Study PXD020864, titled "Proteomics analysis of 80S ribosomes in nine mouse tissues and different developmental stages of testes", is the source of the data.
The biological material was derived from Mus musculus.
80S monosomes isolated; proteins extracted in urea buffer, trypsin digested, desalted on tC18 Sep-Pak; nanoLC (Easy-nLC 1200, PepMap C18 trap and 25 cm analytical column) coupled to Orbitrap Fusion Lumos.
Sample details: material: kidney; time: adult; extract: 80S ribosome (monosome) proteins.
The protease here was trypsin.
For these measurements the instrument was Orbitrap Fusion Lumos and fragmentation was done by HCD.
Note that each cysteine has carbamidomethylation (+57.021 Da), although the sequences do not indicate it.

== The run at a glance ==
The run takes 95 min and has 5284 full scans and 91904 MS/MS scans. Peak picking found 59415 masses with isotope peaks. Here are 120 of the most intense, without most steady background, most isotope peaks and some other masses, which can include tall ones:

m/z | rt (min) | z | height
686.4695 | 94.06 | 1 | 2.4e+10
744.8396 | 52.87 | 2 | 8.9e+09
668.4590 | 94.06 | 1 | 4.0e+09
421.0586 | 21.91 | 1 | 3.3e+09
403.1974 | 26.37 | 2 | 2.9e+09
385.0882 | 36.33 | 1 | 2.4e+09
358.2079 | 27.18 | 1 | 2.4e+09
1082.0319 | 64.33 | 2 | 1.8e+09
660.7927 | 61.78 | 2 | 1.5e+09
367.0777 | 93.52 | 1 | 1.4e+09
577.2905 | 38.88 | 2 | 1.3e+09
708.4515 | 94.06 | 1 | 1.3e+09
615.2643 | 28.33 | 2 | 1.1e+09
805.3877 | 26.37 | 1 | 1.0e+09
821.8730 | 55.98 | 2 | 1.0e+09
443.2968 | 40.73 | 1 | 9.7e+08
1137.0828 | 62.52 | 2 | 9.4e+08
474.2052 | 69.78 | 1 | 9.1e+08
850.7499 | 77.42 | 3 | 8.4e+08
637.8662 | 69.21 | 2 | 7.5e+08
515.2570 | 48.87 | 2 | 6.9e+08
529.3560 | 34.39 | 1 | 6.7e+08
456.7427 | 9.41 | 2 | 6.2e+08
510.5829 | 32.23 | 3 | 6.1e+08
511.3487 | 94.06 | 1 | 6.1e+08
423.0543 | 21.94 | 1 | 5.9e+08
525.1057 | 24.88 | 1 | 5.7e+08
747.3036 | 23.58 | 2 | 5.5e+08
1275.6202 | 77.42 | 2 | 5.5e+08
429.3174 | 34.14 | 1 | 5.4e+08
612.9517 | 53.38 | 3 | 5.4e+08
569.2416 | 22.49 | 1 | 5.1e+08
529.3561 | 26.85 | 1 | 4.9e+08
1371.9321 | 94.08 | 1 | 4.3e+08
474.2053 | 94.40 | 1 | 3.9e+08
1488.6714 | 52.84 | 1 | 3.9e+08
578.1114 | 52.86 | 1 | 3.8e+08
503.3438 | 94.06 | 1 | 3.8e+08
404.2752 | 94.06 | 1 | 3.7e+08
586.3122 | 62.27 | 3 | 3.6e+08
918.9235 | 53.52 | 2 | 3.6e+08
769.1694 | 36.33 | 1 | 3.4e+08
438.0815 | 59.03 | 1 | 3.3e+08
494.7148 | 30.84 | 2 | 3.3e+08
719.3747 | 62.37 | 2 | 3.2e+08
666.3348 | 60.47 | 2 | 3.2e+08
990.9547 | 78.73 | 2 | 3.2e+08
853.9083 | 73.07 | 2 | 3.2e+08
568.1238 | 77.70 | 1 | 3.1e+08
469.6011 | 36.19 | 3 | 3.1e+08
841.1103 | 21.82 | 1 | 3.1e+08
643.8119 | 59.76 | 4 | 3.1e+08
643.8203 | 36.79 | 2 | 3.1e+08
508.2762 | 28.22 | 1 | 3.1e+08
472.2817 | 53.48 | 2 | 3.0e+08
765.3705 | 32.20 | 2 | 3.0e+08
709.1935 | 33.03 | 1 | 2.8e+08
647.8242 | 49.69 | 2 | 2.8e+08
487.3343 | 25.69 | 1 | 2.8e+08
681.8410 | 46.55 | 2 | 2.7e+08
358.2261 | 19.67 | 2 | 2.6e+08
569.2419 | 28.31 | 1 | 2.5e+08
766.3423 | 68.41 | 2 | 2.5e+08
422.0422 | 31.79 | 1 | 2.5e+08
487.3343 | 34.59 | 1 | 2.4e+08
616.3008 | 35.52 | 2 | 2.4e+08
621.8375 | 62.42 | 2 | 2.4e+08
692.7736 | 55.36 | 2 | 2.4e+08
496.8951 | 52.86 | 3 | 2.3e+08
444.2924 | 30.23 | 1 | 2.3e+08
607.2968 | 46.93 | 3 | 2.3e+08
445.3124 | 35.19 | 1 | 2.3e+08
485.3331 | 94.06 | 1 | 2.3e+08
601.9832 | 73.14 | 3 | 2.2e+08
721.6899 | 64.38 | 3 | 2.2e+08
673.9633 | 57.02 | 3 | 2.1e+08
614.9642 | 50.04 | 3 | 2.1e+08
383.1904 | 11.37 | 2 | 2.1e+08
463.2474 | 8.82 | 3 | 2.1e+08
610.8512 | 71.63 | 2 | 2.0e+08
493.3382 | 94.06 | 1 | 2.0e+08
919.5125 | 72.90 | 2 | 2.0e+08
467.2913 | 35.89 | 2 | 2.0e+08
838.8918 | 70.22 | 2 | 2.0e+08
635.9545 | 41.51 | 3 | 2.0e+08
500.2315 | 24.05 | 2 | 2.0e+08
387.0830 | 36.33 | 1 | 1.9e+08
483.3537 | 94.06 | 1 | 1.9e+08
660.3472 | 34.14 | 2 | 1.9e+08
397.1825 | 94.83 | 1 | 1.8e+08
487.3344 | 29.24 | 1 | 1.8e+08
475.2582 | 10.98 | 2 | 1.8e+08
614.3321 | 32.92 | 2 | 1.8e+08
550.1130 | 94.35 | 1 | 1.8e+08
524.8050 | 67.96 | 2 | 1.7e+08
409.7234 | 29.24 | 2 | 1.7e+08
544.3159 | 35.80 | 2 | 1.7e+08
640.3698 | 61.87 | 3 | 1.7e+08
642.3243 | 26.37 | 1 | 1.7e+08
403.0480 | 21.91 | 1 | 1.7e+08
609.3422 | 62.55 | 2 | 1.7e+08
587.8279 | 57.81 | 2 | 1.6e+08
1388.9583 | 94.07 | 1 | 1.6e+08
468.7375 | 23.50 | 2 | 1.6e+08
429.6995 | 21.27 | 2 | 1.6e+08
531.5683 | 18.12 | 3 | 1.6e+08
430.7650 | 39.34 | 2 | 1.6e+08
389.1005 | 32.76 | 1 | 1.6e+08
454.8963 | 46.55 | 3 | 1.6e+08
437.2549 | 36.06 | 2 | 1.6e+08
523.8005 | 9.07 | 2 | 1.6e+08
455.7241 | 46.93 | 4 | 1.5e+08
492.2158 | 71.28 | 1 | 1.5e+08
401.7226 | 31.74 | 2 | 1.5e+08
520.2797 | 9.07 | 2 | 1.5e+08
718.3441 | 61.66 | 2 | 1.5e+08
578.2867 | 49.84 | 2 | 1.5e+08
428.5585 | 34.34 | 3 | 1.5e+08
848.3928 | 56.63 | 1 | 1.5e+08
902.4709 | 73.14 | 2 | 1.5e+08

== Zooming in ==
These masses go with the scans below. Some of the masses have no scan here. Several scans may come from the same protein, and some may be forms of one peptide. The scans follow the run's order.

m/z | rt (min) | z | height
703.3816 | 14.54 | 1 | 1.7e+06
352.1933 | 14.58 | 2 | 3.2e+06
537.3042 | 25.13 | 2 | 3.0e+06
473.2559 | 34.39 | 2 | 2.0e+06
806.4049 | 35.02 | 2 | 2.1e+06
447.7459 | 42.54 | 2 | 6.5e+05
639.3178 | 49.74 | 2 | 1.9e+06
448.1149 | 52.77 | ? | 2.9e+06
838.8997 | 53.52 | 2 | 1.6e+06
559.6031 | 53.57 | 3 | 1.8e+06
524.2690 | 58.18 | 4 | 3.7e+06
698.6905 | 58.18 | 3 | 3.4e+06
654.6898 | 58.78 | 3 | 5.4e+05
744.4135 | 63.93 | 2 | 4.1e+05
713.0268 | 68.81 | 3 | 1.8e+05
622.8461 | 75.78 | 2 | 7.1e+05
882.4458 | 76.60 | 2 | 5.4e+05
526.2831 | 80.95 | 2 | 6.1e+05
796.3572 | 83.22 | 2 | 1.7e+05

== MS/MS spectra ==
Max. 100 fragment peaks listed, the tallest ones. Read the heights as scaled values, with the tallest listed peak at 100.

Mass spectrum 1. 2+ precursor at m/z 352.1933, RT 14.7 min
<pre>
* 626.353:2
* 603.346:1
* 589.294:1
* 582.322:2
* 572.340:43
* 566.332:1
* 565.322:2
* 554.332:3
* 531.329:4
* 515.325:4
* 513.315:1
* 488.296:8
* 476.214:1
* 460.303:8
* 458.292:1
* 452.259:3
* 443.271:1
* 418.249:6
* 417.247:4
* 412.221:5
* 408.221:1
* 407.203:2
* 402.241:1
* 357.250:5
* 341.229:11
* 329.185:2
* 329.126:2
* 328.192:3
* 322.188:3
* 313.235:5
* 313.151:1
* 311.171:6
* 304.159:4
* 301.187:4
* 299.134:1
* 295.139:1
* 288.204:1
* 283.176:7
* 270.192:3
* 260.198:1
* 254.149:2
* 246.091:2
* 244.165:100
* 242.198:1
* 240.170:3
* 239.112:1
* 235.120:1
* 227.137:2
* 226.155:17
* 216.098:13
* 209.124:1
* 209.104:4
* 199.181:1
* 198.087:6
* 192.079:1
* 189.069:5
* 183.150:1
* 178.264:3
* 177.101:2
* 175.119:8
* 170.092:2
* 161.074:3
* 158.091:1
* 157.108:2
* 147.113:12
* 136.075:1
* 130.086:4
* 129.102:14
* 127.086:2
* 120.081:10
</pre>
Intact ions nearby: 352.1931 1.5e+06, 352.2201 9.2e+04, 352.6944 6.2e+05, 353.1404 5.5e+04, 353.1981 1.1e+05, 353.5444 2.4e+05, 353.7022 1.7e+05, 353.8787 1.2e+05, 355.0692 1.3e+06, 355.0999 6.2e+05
Peptide call: MGGTLPK
Confidence: confident
Source protein: Glycine N-acyltransferase-like protein Keg1 (Keg1, Q9DCY0)
Fragment annotation: 129.102 -> y1-H2O; 130.086 -> y1-NH3; 147.113 -> y1; 161.074 -> a2; 189.069 -> b2; 198.087 -> internal GGT-H2O; 216.098 -> internal GGT; 226.155 -> y2-H2O; 227.137 -> y2-NH3; 244.165 -> y2; 246.091 -> b3; 329.126 -> b4-H2O; 329.185 -> internal GGTL; 357.250 -> y3; 554.332 -> y6-H2O; 572.340 -> y6

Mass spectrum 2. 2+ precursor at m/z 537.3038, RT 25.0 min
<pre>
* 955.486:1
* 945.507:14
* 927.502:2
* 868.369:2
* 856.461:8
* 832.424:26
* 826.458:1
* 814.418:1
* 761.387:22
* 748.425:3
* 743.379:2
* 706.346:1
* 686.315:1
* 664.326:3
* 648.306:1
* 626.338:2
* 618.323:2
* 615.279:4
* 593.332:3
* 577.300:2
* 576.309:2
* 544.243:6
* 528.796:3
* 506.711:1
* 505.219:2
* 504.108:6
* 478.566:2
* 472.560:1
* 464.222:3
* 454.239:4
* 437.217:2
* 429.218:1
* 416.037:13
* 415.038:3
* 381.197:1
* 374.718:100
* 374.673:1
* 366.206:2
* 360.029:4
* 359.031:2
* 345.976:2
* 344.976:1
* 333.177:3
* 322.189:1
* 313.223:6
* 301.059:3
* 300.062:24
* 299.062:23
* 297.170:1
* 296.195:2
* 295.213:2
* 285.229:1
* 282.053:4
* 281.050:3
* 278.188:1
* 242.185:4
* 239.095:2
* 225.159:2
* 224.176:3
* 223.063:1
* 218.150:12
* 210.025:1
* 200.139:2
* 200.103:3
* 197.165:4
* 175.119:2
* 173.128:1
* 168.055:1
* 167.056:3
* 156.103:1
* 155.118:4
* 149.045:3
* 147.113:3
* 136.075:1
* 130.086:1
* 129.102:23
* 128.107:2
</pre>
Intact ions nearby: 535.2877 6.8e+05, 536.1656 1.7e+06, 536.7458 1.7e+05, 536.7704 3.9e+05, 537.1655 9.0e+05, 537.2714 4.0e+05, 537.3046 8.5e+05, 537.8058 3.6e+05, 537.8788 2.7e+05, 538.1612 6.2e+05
Peptide call: KLAPSLMDAK
Confidence: confident
Source protein: Glycine N-acyltransferase-like protein Keg1 (Keg1, Q9DCY0)
Fragment annotation: 129.102 -> y1-H2O; 130.086 -> y1-NH3; 147.113 -> y1; 200.139 -> y2-H2O; 218.150 -> y2; 224.176 -> b2-H2O; 225.159 -> b2-NH3; 242.185 -> b2; 285.229 -> a3; 295.213 -> b3-H2O; 296.195 -> b3-NH3; 313.223 -> b3; 333.177 -> y3; 381.197 -> y7++; 429.218 -> internal PSLM; 464.222 -> y4; 528.796 -> p-NH3++; 544.243 -> internal PSLMD; 577.300 -> y5; 615.279 -> internal PSLMDA; 743.379 -> y7-H2O; 761.387 -> y7; 814.418 -> y8-H2O; 832.424 -> y8; 856.461 -> b8; 927.502 -> b9; 945.507 -> y9

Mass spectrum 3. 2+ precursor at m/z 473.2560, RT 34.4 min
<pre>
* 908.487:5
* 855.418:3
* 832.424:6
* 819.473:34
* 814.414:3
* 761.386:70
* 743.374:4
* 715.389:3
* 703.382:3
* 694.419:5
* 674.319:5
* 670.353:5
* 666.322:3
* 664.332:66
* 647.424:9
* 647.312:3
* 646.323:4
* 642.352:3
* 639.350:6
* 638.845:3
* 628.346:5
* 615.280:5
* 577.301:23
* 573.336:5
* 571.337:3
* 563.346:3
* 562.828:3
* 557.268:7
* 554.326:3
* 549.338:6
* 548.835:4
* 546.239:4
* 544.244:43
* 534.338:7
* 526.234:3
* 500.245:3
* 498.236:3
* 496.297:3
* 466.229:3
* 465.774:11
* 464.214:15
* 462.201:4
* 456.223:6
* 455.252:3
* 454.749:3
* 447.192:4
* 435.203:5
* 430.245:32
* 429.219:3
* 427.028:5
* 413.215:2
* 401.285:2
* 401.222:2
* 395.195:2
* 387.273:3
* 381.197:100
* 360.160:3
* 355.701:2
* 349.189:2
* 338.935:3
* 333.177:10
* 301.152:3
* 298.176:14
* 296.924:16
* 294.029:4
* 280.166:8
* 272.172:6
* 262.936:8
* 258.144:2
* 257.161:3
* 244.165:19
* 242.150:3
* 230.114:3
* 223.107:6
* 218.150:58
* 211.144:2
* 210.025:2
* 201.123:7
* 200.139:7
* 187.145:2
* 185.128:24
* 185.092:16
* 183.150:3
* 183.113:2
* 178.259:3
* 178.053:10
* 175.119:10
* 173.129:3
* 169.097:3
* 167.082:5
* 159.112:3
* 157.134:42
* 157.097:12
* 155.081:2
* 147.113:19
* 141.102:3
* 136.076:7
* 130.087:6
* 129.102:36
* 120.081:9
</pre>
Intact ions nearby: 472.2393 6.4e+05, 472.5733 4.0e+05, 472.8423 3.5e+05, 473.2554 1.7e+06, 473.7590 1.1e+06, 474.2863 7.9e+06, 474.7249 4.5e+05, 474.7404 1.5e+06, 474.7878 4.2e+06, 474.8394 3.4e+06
Compared with scan 2, this peptide measures about 128.10 Da lighter. Recurring here: scan 2's y1, y2, y3, y4, y5, y7, y7++ and y8. Moved by the same mass: scan 2's b3 to 185.128 (b2 here).
Peptide call: LAPSLMDAK
Confidence: confident
Source protein: Glycine N-acyltransferase-like protein Keg1 (Keg1, Q9DCY0)
Fragment annotation: 129.102 -> y1-H2O; 130.087 -> y1-NH3; 141.102 -> internal AP-CO; 147.113 -> y1; 157.097 -> internal PS-CO; 157.134 -> a2; 167.082 -> internal PS-H2O; 169.097 -> internal AP; 185.092 -> internal PS; 185.128 -> b2; 200.139 -> y2-H2O; 201.123 -> y2-NH3; 218.150 -> y2; 280.166 -> internal PSL-H2O; 298.176 -> internal PSL; 333.177 -> y3; 360.160 -> internal LMD; 381.197 -> y7++; 429.219 -> internal PSLM; 447.192 -> y4-NH3; 464.214 -> y4; 544.244 -> internal PSLMD; 577.301 -> y5; 615.280 -> internal PSLMDA; 646.323 -> y6-H2O; 647.312 -> y6-NH3; 664.332 -> y6; 743.374 -> y7-H2O; 761.386 -> y7; 814.414 -> y8-H2O; 832.424 -> y8

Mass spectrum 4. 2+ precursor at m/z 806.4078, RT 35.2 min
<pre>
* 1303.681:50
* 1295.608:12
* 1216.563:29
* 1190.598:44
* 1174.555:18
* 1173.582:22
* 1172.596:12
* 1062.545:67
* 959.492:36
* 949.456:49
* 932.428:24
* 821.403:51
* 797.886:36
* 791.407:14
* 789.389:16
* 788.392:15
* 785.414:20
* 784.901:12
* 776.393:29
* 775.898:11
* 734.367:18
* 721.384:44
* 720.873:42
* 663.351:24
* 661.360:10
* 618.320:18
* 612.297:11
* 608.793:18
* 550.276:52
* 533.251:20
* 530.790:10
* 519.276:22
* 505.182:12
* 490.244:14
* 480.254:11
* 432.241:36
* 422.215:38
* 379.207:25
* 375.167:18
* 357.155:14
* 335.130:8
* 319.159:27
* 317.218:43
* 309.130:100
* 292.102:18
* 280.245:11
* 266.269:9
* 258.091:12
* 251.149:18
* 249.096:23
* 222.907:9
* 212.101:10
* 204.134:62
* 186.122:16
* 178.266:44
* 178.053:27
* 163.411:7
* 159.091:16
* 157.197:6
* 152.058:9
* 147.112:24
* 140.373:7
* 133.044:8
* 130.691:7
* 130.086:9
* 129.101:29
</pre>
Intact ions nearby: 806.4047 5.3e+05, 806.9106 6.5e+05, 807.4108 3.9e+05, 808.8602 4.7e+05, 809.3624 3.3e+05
Peptide call: [Carbamyl]-QHLQIQSSQSDLGK
Confidence: probable
Source protein: Glycine N-acyltransferase-like protein Keg1 (Keg1, Q9DCY0)
Fragment annotation: 129.101 -> y1-H2O; 130.086 -> y1-NH3; 147.112 -> y1; 186.122 -> y2-H2O; 204.134 -> y2; 251.149 -> internal HL; 292.102 -> b2-NH3; 309.130 -> b2; 317.218 -> y3; 379.207 -> internal HLQ; 422.215 -> b3; 432.241 -> y4; 519.276 -> y5; 533.251 -> b4-NH3; 550.276 -> b4; 663.351 -> b5; 720.873 -> y13++; 734.367 -> y7; 791.407 -> b6; 797.886 -> p-NH3++; 821.403 -> y8; 932.428 -> y9-NH3; 949.456 -> y9; 1062.545 -> y10; 1172.596 -> y11-H2O; 1173.582 -> y11-NH3; 1190.598 -> y11; 1295.608 -> b11; 1303.681 -> y12

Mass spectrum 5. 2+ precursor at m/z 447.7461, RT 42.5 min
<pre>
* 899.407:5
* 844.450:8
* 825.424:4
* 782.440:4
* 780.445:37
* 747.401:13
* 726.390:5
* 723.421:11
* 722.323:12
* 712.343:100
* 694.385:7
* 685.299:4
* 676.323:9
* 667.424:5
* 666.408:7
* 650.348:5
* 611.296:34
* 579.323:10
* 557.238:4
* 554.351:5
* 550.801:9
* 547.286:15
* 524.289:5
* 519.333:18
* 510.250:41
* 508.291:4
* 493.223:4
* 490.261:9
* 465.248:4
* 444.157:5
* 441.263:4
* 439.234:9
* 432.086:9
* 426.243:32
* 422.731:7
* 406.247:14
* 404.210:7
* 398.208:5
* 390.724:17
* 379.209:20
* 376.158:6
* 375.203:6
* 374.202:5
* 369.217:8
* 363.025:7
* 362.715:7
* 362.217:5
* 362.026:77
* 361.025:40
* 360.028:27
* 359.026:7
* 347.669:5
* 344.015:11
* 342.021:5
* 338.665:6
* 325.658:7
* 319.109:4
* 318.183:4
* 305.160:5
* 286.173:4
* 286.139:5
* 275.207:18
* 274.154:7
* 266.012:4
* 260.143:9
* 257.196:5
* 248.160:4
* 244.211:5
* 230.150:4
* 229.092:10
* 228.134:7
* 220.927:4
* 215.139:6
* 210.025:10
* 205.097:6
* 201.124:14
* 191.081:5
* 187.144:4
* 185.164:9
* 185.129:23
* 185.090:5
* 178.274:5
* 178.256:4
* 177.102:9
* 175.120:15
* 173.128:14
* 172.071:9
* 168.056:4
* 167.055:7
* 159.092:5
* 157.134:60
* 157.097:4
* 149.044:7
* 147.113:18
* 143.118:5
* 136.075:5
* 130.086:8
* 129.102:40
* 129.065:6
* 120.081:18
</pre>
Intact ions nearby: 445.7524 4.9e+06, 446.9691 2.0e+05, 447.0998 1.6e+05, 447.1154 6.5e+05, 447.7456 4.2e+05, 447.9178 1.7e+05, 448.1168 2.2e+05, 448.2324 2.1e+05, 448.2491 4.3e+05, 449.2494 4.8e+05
Peptide call: [Carbamyl]-AGGFLMKK
Confidence: probable
Source protein: Phosphoglycerate kinase 1 (Pgk1, P09411)
Fragment annotation: 120.081 -> F immonium; 129.102 -> y1-H2O; 130.086 -> y1-NH3; 147.113 -> y1; 172.071 -> b2; 229.092 -> b3; 257.196 -> y2-H2O; 275.207 -> y2; 362.217 -> y6++; 376.158 -> b4; 390.724 -> y7++; 406.247 -> y3; 439.234 -> p-NH3++; 519.333 -> y4; 666.408 -> y5; 723.421 -> y6; 780.445 -> y7

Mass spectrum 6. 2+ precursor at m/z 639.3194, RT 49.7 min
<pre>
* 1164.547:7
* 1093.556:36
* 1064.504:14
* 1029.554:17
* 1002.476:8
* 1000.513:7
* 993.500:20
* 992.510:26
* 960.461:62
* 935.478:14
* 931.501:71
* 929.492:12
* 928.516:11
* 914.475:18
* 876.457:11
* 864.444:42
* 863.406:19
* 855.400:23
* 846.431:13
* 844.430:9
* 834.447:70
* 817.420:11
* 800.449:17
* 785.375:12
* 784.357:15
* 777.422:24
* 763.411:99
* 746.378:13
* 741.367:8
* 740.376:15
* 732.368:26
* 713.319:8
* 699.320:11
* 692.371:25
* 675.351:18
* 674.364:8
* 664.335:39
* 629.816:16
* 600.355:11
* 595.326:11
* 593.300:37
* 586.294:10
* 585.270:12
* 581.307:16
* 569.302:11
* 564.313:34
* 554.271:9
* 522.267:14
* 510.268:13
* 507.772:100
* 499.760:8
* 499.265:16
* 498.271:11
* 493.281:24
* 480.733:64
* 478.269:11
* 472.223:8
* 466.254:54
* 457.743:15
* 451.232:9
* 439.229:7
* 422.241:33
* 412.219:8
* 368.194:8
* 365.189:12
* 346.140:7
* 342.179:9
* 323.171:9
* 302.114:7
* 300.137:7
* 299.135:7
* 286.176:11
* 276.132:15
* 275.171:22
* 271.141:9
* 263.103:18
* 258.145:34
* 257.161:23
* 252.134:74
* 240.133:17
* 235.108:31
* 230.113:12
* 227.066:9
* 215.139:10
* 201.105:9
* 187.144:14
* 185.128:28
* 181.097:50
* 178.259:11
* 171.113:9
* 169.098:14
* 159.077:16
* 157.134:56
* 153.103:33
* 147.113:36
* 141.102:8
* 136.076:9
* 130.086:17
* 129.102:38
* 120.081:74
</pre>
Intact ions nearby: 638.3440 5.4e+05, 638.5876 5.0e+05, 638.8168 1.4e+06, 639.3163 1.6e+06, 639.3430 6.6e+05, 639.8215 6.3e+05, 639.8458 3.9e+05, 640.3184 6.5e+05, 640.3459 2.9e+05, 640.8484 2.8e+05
Peptide call: LGFPMYAHVDK
Confidence: confident
Source protein: Glycine N-acyltransferase-like protein Keg1 (Keg1, Q9DCY0)
Fragment annotation: 120.081 -> F immonium; 129.102 -> y1-H2O; 130.086 -> y1-NH3; 136.076 -> Y immonium; 147.113 -> y1; 153.103 -> b2-H2O; 171.113 -> b2; 472.223 -> y8-NH3++; 480.733 -> y8++; 498.271 -> y4; 554.271 -> y9++; 569.302 -> y5; 732.368 -> y6; 863.406 -> y7; 960.461 -> y8; 1164.547 -> y10
Looks chimeric with: AITGASLADIM[Oxidation]AK, charge 2, m/z 639.34; its peaks: 185.128 -> b2; 286.176 -> b3; 478.269 -> y4; 593.300 -> y5; 664.335 -> y6; 777.422 -> y7; 864.444 -> y8; 992.510 -> y10; 1093.556 -> y11

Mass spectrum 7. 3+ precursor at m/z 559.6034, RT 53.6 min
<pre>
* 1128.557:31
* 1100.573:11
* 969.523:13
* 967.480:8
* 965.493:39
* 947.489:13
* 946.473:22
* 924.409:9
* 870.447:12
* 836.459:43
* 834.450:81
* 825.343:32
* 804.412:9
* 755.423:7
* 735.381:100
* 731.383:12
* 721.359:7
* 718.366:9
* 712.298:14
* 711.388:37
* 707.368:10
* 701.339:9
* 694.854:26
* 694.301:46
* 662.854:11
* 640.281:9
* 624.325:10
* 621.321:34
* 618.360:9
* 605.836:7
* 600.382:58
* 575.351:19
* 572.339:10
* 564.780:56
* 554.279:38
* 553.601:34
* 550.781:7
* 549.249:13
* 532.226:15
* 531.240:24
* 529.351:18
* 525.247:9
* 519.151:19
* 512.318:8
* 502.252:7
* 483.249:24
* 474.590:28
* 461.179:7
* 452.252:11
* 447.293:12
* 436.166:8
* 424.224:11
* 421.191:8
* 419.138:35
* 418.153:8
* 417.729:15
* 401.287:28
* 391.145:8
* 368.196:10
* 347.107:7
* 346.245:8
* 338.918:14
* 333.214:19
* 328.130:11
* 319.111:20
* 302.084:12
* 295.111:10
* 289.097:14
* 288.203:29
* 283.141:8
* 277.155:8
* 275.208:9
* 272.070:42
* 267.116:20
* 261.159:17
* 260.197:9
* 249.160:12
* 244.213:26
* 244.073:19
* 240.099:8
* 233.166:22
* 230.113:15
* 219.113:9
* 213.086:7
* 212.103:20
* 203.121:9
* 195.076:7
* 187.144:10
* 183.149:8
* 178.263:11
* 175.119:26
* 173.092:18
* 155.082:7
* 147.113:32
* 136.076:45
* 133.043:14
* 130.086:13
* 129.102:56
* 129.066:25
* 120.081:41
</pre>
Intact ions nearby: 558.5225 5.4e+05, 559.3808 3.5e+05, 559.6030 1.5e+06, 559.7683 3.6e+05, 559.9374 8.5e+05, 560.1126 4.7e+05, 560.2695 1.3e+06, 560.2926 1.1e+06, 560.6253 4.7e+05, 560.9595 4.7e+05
Peptide call: QCFLYMVCQTAKK
Confidence: confident
Source protein: Glycine N-acyltransferase-like protein Keg1 (Keg1, Q9DCY0)
Fragment annotation: 120.081 -> F immonium; 129.102 -> y1-H2O; 130.086 -> y1-NH3; 133.043 -> C(cam) immonium; 136.076 -> Y immonium; 147.113 -> y1; 155.082 -> internal TA-H2O; 173.092 -> internal TA; 212.103 -> internal QT-H2O; 230.113 -> internal QT; 233.166 -> internal FL-CO; 249.160 -> internal LY-CO; 261.159 -> internal FL; 267.116 -> internal YM-CO; 272.070 -> b2-NH3; 275.208 -> y2; 277.155 -> internal LY; 289.097 -> b2; 295.111 -> internal YM; 346.245 -> y3; 368.196 -> y6++; 391.145 -> internal MVC; 417.729 -> y7++; 418.153 -> b3-H2O; 419.138 -> b3-NH3; 421.191 -> internal CFL; 424.224 -> internal FLY; 436.166 -> b3; 447.293 -> y4; 461.179 -> internal CQTA; 483.249 -> y8++; 531.240 -> b4-H2O; 532.226 -> b4-NH3; 549.249 -> b4; 553.601 -> p-H2O+++; 564.780 -> y9++; 575.351 -> y5; 621.321 -> y10++; 694.301 -> b5-H2O; 694.854 -> y11++; 735.381 -> y6; 825.343 -> b6-H2O; 834.450 -> y7; 924.409 -> b7-H2O; 947.489 -> y8-H2O; 965.493 -> y8; 1128.557 -> y9
Looks chimeric with: QEPNLQVDHMNLLK, charge 3, m/z 560.29; its peaks: 260.197 -> y2; 618.360 -> y5; 755.423 -> y6; 870.447 -> y7; 969.523 -> y8

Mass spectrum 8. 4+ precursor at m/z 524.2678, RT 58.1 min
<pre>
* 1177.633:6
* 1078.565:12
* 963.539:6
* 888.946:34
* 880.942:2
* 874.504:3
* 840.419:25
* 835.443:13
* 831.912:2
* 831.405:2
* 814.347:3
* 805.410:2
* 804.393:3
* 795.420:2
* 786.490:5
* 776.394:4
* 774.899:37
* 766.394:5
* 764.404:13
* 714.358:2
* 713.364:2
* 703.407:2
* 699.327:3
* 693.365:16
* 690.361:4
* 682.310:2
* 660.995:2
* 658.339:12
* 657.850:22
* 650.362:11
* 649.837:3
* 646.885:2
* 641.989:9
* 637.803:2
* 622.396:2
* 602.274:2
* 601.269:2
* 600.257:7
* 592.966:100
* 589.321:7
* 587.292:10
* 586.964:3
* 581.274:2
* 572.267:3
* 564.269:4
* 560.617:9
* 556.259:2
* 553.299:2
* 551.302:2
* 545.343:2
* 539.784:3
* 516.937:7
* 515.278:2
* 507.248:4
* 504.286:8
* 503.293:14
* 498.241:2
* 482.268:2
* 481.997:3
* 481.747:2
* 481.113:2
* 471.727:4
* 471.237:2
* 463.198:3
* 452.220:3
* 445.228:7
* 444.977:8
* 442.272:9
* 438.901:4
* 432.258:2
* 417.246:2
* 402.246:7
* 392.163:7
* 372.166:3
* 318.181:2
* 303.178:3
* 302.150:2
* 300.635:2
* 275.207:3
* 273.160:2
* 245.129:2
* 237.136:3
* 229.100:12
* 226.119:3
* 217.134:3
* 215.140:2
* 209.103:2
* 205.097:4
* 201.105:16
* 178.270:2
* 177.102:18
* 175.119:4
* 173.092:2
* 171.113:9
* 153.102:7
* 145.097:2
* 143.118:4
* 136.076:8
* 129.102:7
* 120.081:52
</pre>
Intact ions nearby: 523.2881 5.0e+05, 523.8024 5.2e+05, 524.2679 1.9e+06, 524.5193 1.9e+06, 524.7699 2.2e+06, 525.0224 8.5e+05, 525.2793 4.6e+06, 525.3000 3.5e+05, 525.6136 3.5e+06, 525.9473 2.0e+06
Relative to scan 6, the neutral mass is about 816.42 Da heavier. Shared peaks include that scan's b2. Moved by the same mass, divided by the ion's charge: that scan's y1 to 963.539 (y8 here), y8++ to 888.946 (y15++ here).
Peptide call: LGFPMYAHVDKANFTVQR
Confidence: confident
Source protein: Glycine N-acyltransferase-like protein Keg1 (Keg1, Q9DCY0)
Fragment annotation: 120.081 -> F immonium; 136.076 -> Y immonium; 143.118 -> a2; 153.102 -> b2-H2O; 171.113 -> b2; 175.119 -> y1; 177.102 -> internal GF-CO; 201.105 -> internal PM-CO; 205.097 -> internal GF; 209.103 -> internal AH; 217.134 -> internal FP-CO; 229.100 -> internal PM; 237.136 -> internal HV; 245.129 -> internal FP; 302.150 -> internal GFP; 303.178 -> y2; 318.181 -> b3; 372.166 -> internal YAH; 392.163 -> internal PMY; 402.246 -> y3; 438.901 -> y11+++; 444.977 -> y15++++; 445.228 -> y15++++ isotope; 463.198 -> internal PMYA; 471.237 -> internal YAHV; 481.747 -> y16++++; 481.997 -> y16++++ isotope; 482.268 -> y8++; 503.293 -> y4; 516.937 -> y13+++; 539.784 -> y9++; 560.617 -> y14+++; 589.321 -> y10++; 592.966 -> y15+++; 600.257 -> internal PMYAH; 641.989 -> y16+++; 650.362 -> y5; 657.850 -> y11++; 660.995 -> y17+++; 693.365 -> y12++; 699.327 -> internal PMYAHV; 764.404 -> y6; 774.899 -> y13++; 831.912 -> y14-NH3++; 835.443 -> y7; 840.419 -> y14++; 888.946 -> y15++; 963.539 -> y8; 1078.565 -> y9; 1177.633 -> y10

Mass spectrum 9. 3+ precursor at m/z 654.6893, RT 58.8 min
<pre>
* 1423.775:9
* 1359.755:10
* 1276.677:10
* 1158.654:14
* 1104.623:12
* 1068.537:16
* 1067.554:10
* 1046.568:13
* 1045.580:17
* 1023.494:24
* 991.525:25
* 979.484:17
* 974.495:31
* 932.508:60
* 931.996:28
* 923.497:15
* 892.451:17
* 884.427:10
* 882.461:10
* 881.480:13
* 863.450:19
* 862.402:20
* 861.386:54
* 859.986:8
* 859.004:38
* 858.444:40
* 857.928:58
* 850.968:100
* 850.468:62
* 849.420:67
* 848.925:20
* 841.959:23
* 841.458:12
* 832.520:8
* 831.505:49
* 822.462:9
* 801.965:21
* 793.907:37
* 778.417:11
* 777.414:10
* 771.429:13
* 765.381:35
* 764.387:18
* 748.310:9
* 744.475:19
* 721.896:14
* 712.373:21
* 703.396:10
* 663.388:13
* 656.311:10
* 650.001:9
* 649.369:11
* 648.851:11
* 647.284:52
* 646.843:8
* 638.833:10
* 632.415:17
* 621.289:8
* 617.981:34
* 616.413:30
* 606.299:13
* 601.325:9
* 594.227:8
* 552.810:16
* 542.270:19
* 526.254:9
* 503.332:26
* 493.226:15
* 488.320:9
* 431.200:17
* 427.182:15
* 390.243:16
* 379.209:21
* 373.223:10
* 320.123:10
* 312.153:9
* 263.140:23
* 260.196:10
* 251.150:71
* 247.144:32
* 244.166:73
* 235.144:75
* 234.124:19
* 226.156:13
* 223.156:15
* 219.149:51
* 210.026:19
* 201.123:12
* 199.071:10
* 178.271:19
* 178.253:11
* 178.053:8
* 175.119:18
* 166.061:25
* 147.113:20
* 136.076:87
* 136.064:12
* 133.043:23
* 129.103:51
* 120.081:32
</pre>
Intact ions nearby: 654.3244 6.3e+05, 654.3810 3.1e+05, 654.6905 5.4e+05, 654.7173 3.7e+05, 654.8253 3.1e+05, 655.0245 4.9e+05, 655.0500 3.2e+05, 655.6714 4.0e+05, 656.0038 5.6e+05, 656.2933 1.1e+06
Peptide call: VYGTVFHINQGNPFKLK
Confidence: confident
Source protein: Glycine N-acyltransferase-like protein Keg1 (Keg1, Q9DCY0)
Fragment annotation: 120.081 -> F immonium; 129.103 -> y1-H2O; 136.076 -> Y immonium; 147.113 -> y1; 235.144 -> a2; 260.196 -> y2; 263.140 -> b2; 632.415 -> y5; 721.896 -> y12++; 771.429 -> y13++; 841.458 -> y15-H2O++; 841.959 -> y15-NH3++; 850.468 -> y15++; 850.968 -> y15++ isotope; 923.497 -> y16-NH3++; 931.996 -> y16++; 1045.580 -> y9; 1158.654 -> y10

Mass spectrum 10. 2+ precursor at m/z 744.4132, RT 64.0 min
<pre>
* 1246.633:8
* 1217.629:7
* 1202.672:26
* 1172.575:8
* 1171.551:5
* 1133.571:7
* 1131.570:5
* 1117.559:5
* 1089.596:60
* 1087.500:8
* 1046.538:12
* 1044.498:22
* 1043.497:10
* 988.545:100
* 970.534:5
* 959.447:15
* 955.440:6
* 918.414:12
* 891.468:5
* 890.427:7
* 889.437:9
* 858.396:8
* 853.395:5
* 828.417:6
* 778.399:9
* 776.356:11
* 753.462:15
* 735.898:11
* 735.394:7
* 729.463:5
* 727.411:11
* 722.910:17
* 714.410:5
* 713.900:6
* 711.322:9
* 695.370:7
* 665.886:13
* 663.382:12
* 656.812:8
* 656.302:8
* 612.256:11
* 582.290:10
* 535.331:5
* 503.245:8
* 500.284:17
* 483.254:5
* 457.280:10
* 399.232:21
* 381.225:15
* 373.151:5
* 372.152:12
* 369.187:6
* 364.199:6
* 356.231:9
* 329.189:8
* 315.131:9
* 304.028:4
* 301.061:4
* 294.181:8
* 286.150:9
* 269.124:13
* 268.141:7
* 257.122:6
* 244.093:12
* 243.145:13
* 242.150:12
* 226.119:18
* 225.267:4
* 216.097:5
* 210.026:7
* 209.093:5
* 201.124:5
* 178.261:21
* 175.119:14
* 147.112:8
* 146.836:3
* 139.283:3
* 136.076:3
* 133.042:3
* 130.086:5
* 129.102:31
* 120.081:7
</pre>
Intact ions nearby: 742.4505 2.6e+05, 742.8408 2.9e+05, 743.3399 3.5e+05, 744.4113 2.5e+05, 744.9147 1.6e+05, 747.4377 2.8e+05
Peptide call: [Carbamyl]-NKLTPLDQQLFK
Confidence: likely
Alternatives: NK[Carbamyl]LTPLDQQLFK [unlikely]
The peaks do not settle the modification site.
Source protein: Glycine N-acyltransferase-like protein Keg1 (Keg1, Q9DCY0)
Fragment annotation (best match): 120.081 -> F immonium; 129.102 -> y1-H2O; 130.086 -> y1-NH3; 147.112 -> y1; 268.141 -> b2-H2O; 269.124 -> b2-NH3; 286.150 -> b2; 294.181 -> y2; 372.152 -> internal DQQ; 381.225 -> b3-H2O; 399.232 -> b3; 483.254 -> b4-NH3; 500.284 -> b4; 535.331 -> y4; 582.290 -> internal PLDQQ; 663.382 -> y5; 665.886 -> y11++; 695.370 -> internal PLDQQL; 735.898 -> p-NH3++; 778.399 -> y6; 970.534 -> y8-H2O; 988.545 -> y8; 1089.596 -> y9; 1202.672 -> y10

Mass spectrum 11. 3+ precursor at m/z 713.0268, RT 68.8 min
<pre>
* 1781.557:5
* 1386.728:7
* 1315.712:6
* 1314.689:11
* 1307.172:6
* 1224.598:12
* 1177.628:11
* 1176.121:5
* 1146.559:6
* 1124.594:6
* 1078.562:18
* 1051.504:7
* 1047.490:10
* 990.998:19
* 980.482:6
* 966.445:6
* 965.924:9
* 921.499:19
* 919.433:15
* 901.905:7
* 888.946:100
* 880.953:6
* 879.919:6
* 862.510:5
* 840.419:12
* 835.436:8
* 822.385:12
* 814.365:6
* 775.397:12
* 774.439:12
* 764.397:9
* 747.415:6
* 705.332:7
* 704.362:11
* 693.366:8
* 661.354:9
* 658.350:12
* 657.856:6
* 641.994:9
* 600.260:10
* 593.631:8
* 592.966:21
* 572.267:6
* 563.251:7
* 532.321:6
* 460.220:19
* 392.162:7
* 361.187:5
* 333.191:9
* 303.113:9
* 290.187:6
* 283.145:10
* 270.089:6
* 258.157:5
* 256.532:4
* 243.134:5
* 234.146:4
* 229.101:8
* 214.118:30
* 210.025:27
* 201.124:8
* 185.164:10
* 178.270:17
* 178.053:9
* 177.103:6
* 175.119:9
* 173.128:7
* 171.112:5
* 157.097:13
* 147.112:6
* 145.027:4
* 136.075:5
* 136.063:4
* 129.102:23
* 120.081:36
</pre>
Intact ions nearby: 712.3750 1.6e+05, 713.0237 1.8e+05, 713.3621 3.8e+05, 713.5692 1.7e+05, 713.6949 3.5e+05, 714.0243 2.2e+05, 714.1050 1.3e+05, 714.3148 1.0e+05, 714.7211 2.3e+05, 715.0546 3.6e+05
Against scan 8, the neutral mass is about 43.02 Da heavier. The peaks in common include that scan's y6, y7, y9, y10, y12++, y14++, y15++ and y15+++.
Peptide call: [Carbamyl]-LGFPMYAHVDKANFTVQR
Confidence: probable
Source protein: Glycine N-acyltransferase-like protein Keg1 (Keg1, Q9DCY0)
Fragment annotation: 120.081 -> F immonium; 129.102 -> a1; 136.075 -> Y immonium; 157.097 -> b1; 173.128 -> internal TV-CO; 175.119 -> y1; 201.124 -> internal TV; 214.118 -> b2; 229.101 -> internal PM; 333.191 -> a3; 361.187 -> b3; 392.162 -> internal PMY; 592.966 -> y15+++; 600.260 -> internal PMYAH; 693.366 -> y12++; 764.397 -> y6; 835.436 -> y7; 840.419 -> y14++; 888.946 -> y15++; 990.998 -> y17++; 1078.562 -> y9; 1177.628 -> y10; 1314.689 -> y11

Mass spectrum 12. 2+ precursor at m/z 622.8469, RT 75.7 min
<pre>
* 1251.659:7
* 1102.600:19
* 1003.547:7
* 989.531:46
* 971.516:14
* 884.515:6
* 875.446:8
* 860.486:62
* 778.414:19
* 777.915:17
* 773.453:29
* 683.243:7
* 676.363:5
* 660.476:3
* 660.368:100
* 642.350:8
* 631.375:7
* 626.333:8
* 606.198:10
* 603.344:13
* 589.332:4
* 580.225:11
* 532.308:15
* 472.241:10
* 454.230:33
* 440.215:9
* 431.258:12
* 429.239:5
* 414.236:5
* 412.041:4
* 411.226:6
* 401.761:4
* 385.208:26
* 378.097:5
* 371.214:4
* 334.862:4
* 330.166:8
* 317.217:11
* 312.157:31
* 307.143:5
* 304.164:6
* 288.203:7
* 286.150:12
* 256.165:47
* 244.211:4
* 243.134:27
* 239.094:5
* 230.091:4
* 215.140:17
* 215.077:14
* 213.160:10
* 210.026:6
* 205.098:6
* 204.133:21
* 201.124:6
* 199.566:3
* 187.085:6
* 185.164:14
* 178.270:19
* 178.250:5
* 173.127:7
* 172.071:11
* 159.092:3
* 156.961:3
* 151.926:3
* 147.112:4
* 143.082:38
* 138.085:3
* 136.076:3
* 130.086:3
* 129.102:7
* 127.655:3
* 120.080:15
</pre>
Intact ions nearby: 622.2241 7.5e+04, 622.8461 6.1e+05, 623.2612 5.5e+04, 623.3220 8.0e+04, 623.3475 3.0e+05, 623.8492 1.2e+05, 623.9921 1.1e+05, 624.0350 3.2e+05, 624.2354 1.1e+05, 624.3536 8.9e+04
Peptide call: [Carbamyl]-VIESLGATNLGK
Confidence: probable
Source protein: Glycine N-acyltransferase-like protein Keg1 (Keg1, Q9DCY0)
Fragment annotation: 129.102 -> y1-H2O; 130.086 -> y1-NH3; 143.082 -> b1; 147.112 -> y1; 173.127 -> internal SL-CO; 201.124 -> internal SL; 204.133 -> y2; 215.140 -> internal IE-CO; 243.134 -> internal IE; 256.165 -> b2; 312.157 -> internal IES-H2O; 317.217 -> y3; 330.166 -> internal IES; 385.208 -> b3; 414.236 -> y4-NH3; 431.258 -> y4; 454.230 -> b4-H2O; 472.241 -> b4; 532.308 -> y5; 603.344 -> y6; 642.350 -> b6; 660.368 -> y7; 773.453 -> y8; 860.486 -> y9; 971.516 -> y10-H2O; 989.531 -> y10; 1102.600 -> y11

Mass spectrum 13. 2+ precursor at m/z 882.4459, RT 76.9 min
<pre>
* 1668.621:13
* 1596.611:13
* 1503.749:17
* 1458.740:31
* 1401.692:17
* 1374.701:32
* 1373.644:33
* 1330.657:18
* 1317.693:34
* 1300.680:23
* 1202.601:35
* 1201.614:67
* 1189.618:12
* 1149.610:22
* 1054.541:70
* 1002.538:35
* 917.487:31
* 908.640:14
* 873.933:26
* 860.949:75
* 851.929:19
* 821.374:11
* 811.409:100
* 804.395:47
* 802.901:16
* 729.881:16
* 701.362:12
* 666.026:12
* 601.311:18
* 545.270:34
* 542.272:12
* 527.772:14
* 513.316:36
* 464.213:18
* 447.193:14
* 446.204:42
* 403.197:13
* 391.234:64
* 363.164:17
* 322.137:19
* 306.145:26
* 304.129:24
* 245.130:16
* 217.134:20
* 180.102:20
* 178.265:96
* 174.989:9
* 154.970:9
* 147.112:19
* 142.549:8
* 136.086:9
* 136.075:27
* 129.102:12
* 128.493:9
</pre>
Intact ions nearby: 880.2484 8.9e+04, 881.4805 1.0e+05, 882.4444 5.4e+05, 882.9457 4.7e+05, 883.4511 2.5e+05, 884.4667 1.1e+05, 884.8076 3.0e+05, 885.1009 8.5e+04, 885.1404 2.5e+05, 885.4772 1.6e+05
Peptide call: [Carbamyl]-VYGTVFHINQGNPFK
Confidence: probable
Source protein: Glycine N-acyltransferase-like protein Keg1 (Keg1, Q9DCY0)
Fragment annotation: 129.102 -> y1-H2O; 136.075 -> Y immonium; 147.112 -> y1; 217.134 -> internal PF-CO; 245.130 -> internal PF; 304.129 -> internal YGT-H2O; 306.145 -> b2; 322.137 -> internal YGT; 363.164 -> b3; 391.234 -> y3; 446.204 -> b4-H2O; 464.213 -> b4; 527.772 -> y9++; 545.270 -> b5-H2O; 601.311 -> y10++; 701.362 -> y12++; 729.881 -> y13++; 802.901 -> y14-NH3++; 804.395 -> y7; 811.409 -> y14++; 873.933 -> p-NH3++; 917.487 -> y8; 1054.541 -> y9; 1201.614 -> y10; 1202.601 -> b10; 1300.680 -> y11; 1373.644 -> b12; 1458.740 -> y13

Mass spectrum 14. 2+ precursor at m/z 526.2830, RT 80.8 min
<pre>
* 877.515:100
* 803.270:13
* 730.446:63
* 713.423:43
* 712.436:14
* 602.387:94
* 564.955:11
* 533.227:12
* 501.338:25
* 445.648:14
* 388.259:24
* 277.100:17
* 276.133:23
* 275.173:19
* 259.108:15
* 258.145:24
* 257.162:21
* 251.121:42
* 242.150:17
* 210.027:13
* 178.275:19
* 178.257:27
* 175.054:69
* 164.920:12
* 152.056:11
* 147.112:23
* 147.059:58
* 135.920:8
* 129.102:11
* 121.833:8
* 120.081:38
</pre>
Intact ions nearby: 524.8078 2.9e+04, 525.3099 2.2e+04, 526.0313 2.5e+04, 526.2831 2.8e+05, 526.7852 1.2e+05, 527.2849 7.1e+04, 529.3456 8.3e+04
Peptide call: KQM[Oxidation]M[Oxidation]LLQK
Confidence: confident
Source protein: GRIP and coiled-coil domain-containing protein 2 (Gcc2, Q8CHG3)
Fragment annotation: 129.102 -> y1-H2O; 147.112 -> y1; 257.162 -> b2; 258.145 -> y2-NH3; 275.173 -> y2; 388.259 -> y3; 501.338 -> y4; 533.227 -> b4-H2O

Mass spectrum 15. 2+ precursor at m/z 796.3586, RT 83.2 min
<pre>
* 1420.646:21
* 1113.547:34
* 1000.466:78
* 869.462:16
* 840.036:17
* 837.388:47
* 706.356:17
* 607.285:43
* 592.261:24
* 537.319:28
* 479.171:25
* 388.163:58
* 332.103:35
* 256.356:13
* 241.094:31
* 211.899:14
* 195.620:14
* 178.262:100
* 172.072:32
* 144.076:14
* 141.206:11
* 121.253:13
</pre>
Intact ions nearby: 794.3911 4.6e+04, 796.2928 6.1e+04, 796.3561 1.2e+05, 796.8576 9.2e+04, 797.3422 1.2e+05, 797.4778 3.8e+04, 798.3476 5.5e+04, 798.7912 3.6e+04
Peptide call: [Carbamyl]-QCFLYMVCQTAK
Confidence: probable
Source protein: Glycine N-acyltransferase-like protein Keg1 (Keg1, Q9DCY0)
Fragment annotation: 144.076 -> a1; 172.072 -> b1; 332.103 -> b2; 388.163 -> internal VCQ; 479.171 -> b3; 592.261 -> b4; 607.285 -> y5; 706.356 -> y6; 837.388 -> y7; 1000.466 -> y8; 1113.547 -> y9; 1420.646 -> y11

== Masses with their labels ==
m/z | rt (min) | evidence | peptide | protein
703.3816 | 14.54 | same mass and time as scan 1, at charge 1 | MGGTLPK | Keg1
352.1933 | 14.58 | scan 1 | MGGTLPK | Keg1
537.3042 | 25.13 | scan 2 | KLAPSLMDAK | Keg1
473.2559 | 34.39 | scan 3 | LAPSLMDAK | Keg1
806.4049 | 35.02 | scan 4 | [Carbamyl]-QHLQIQSSQSDLGK | Keg1
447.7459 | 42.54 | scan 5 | [Carbamyl]-AGGFLMKK | Pgk1
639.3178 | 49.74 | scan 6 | LGFPMYAHVDK | Keg1
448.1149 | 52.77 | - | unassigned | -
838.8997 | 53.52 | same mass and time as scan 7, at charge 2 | QCFLYMVCQTAKK | Keg1
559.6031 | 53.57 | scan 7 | QCFLYMVCQTAKK | Keg1
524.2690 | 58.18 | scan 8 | LGFPMYAHVDKANFTVQR | Keg1
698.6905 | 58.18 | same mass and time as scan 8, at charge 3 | LGFPMYAHVDKANFTVQR | Keg1
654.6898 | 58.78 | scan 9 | VYGTVFHINQGNPFKLK | Keg1
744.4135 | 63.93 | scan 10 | [Carbamyl]-NKLTPLDQQLFK (site uncertain) | Keg1
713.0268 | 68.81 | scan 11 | [Carbamyl]-LGFPMYAHVDKANFTVQR | Keg1
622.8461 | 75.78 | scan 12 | [Carbamyl]-VIESLGATNLGK | Keg1
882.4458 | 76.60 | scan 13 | [Carbamyl]-VYGTVFHINQGNPFK | Keg1
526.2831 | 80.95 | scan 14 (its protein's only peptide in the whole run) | KQM[Oxidation]M[Oxidation]LLQK | Gcc2 (rests on one peptide)
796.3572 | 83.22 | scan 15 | [Carbamyl]-QCFLYMVCQTAK | Keg1

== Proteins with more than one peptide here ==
- Scans 1, 2, 3, 4, 6, 7, 8, 9, 10, 11, 12, 13 and 15: 12 peptides of Glycine N-acyltransferase-like protein Keg1 (Keg1, Q9DCY0). These scans cover residues 27-43, 99-124, 129-150, 157-168, 229-235 and 256-273 of its 295 residues.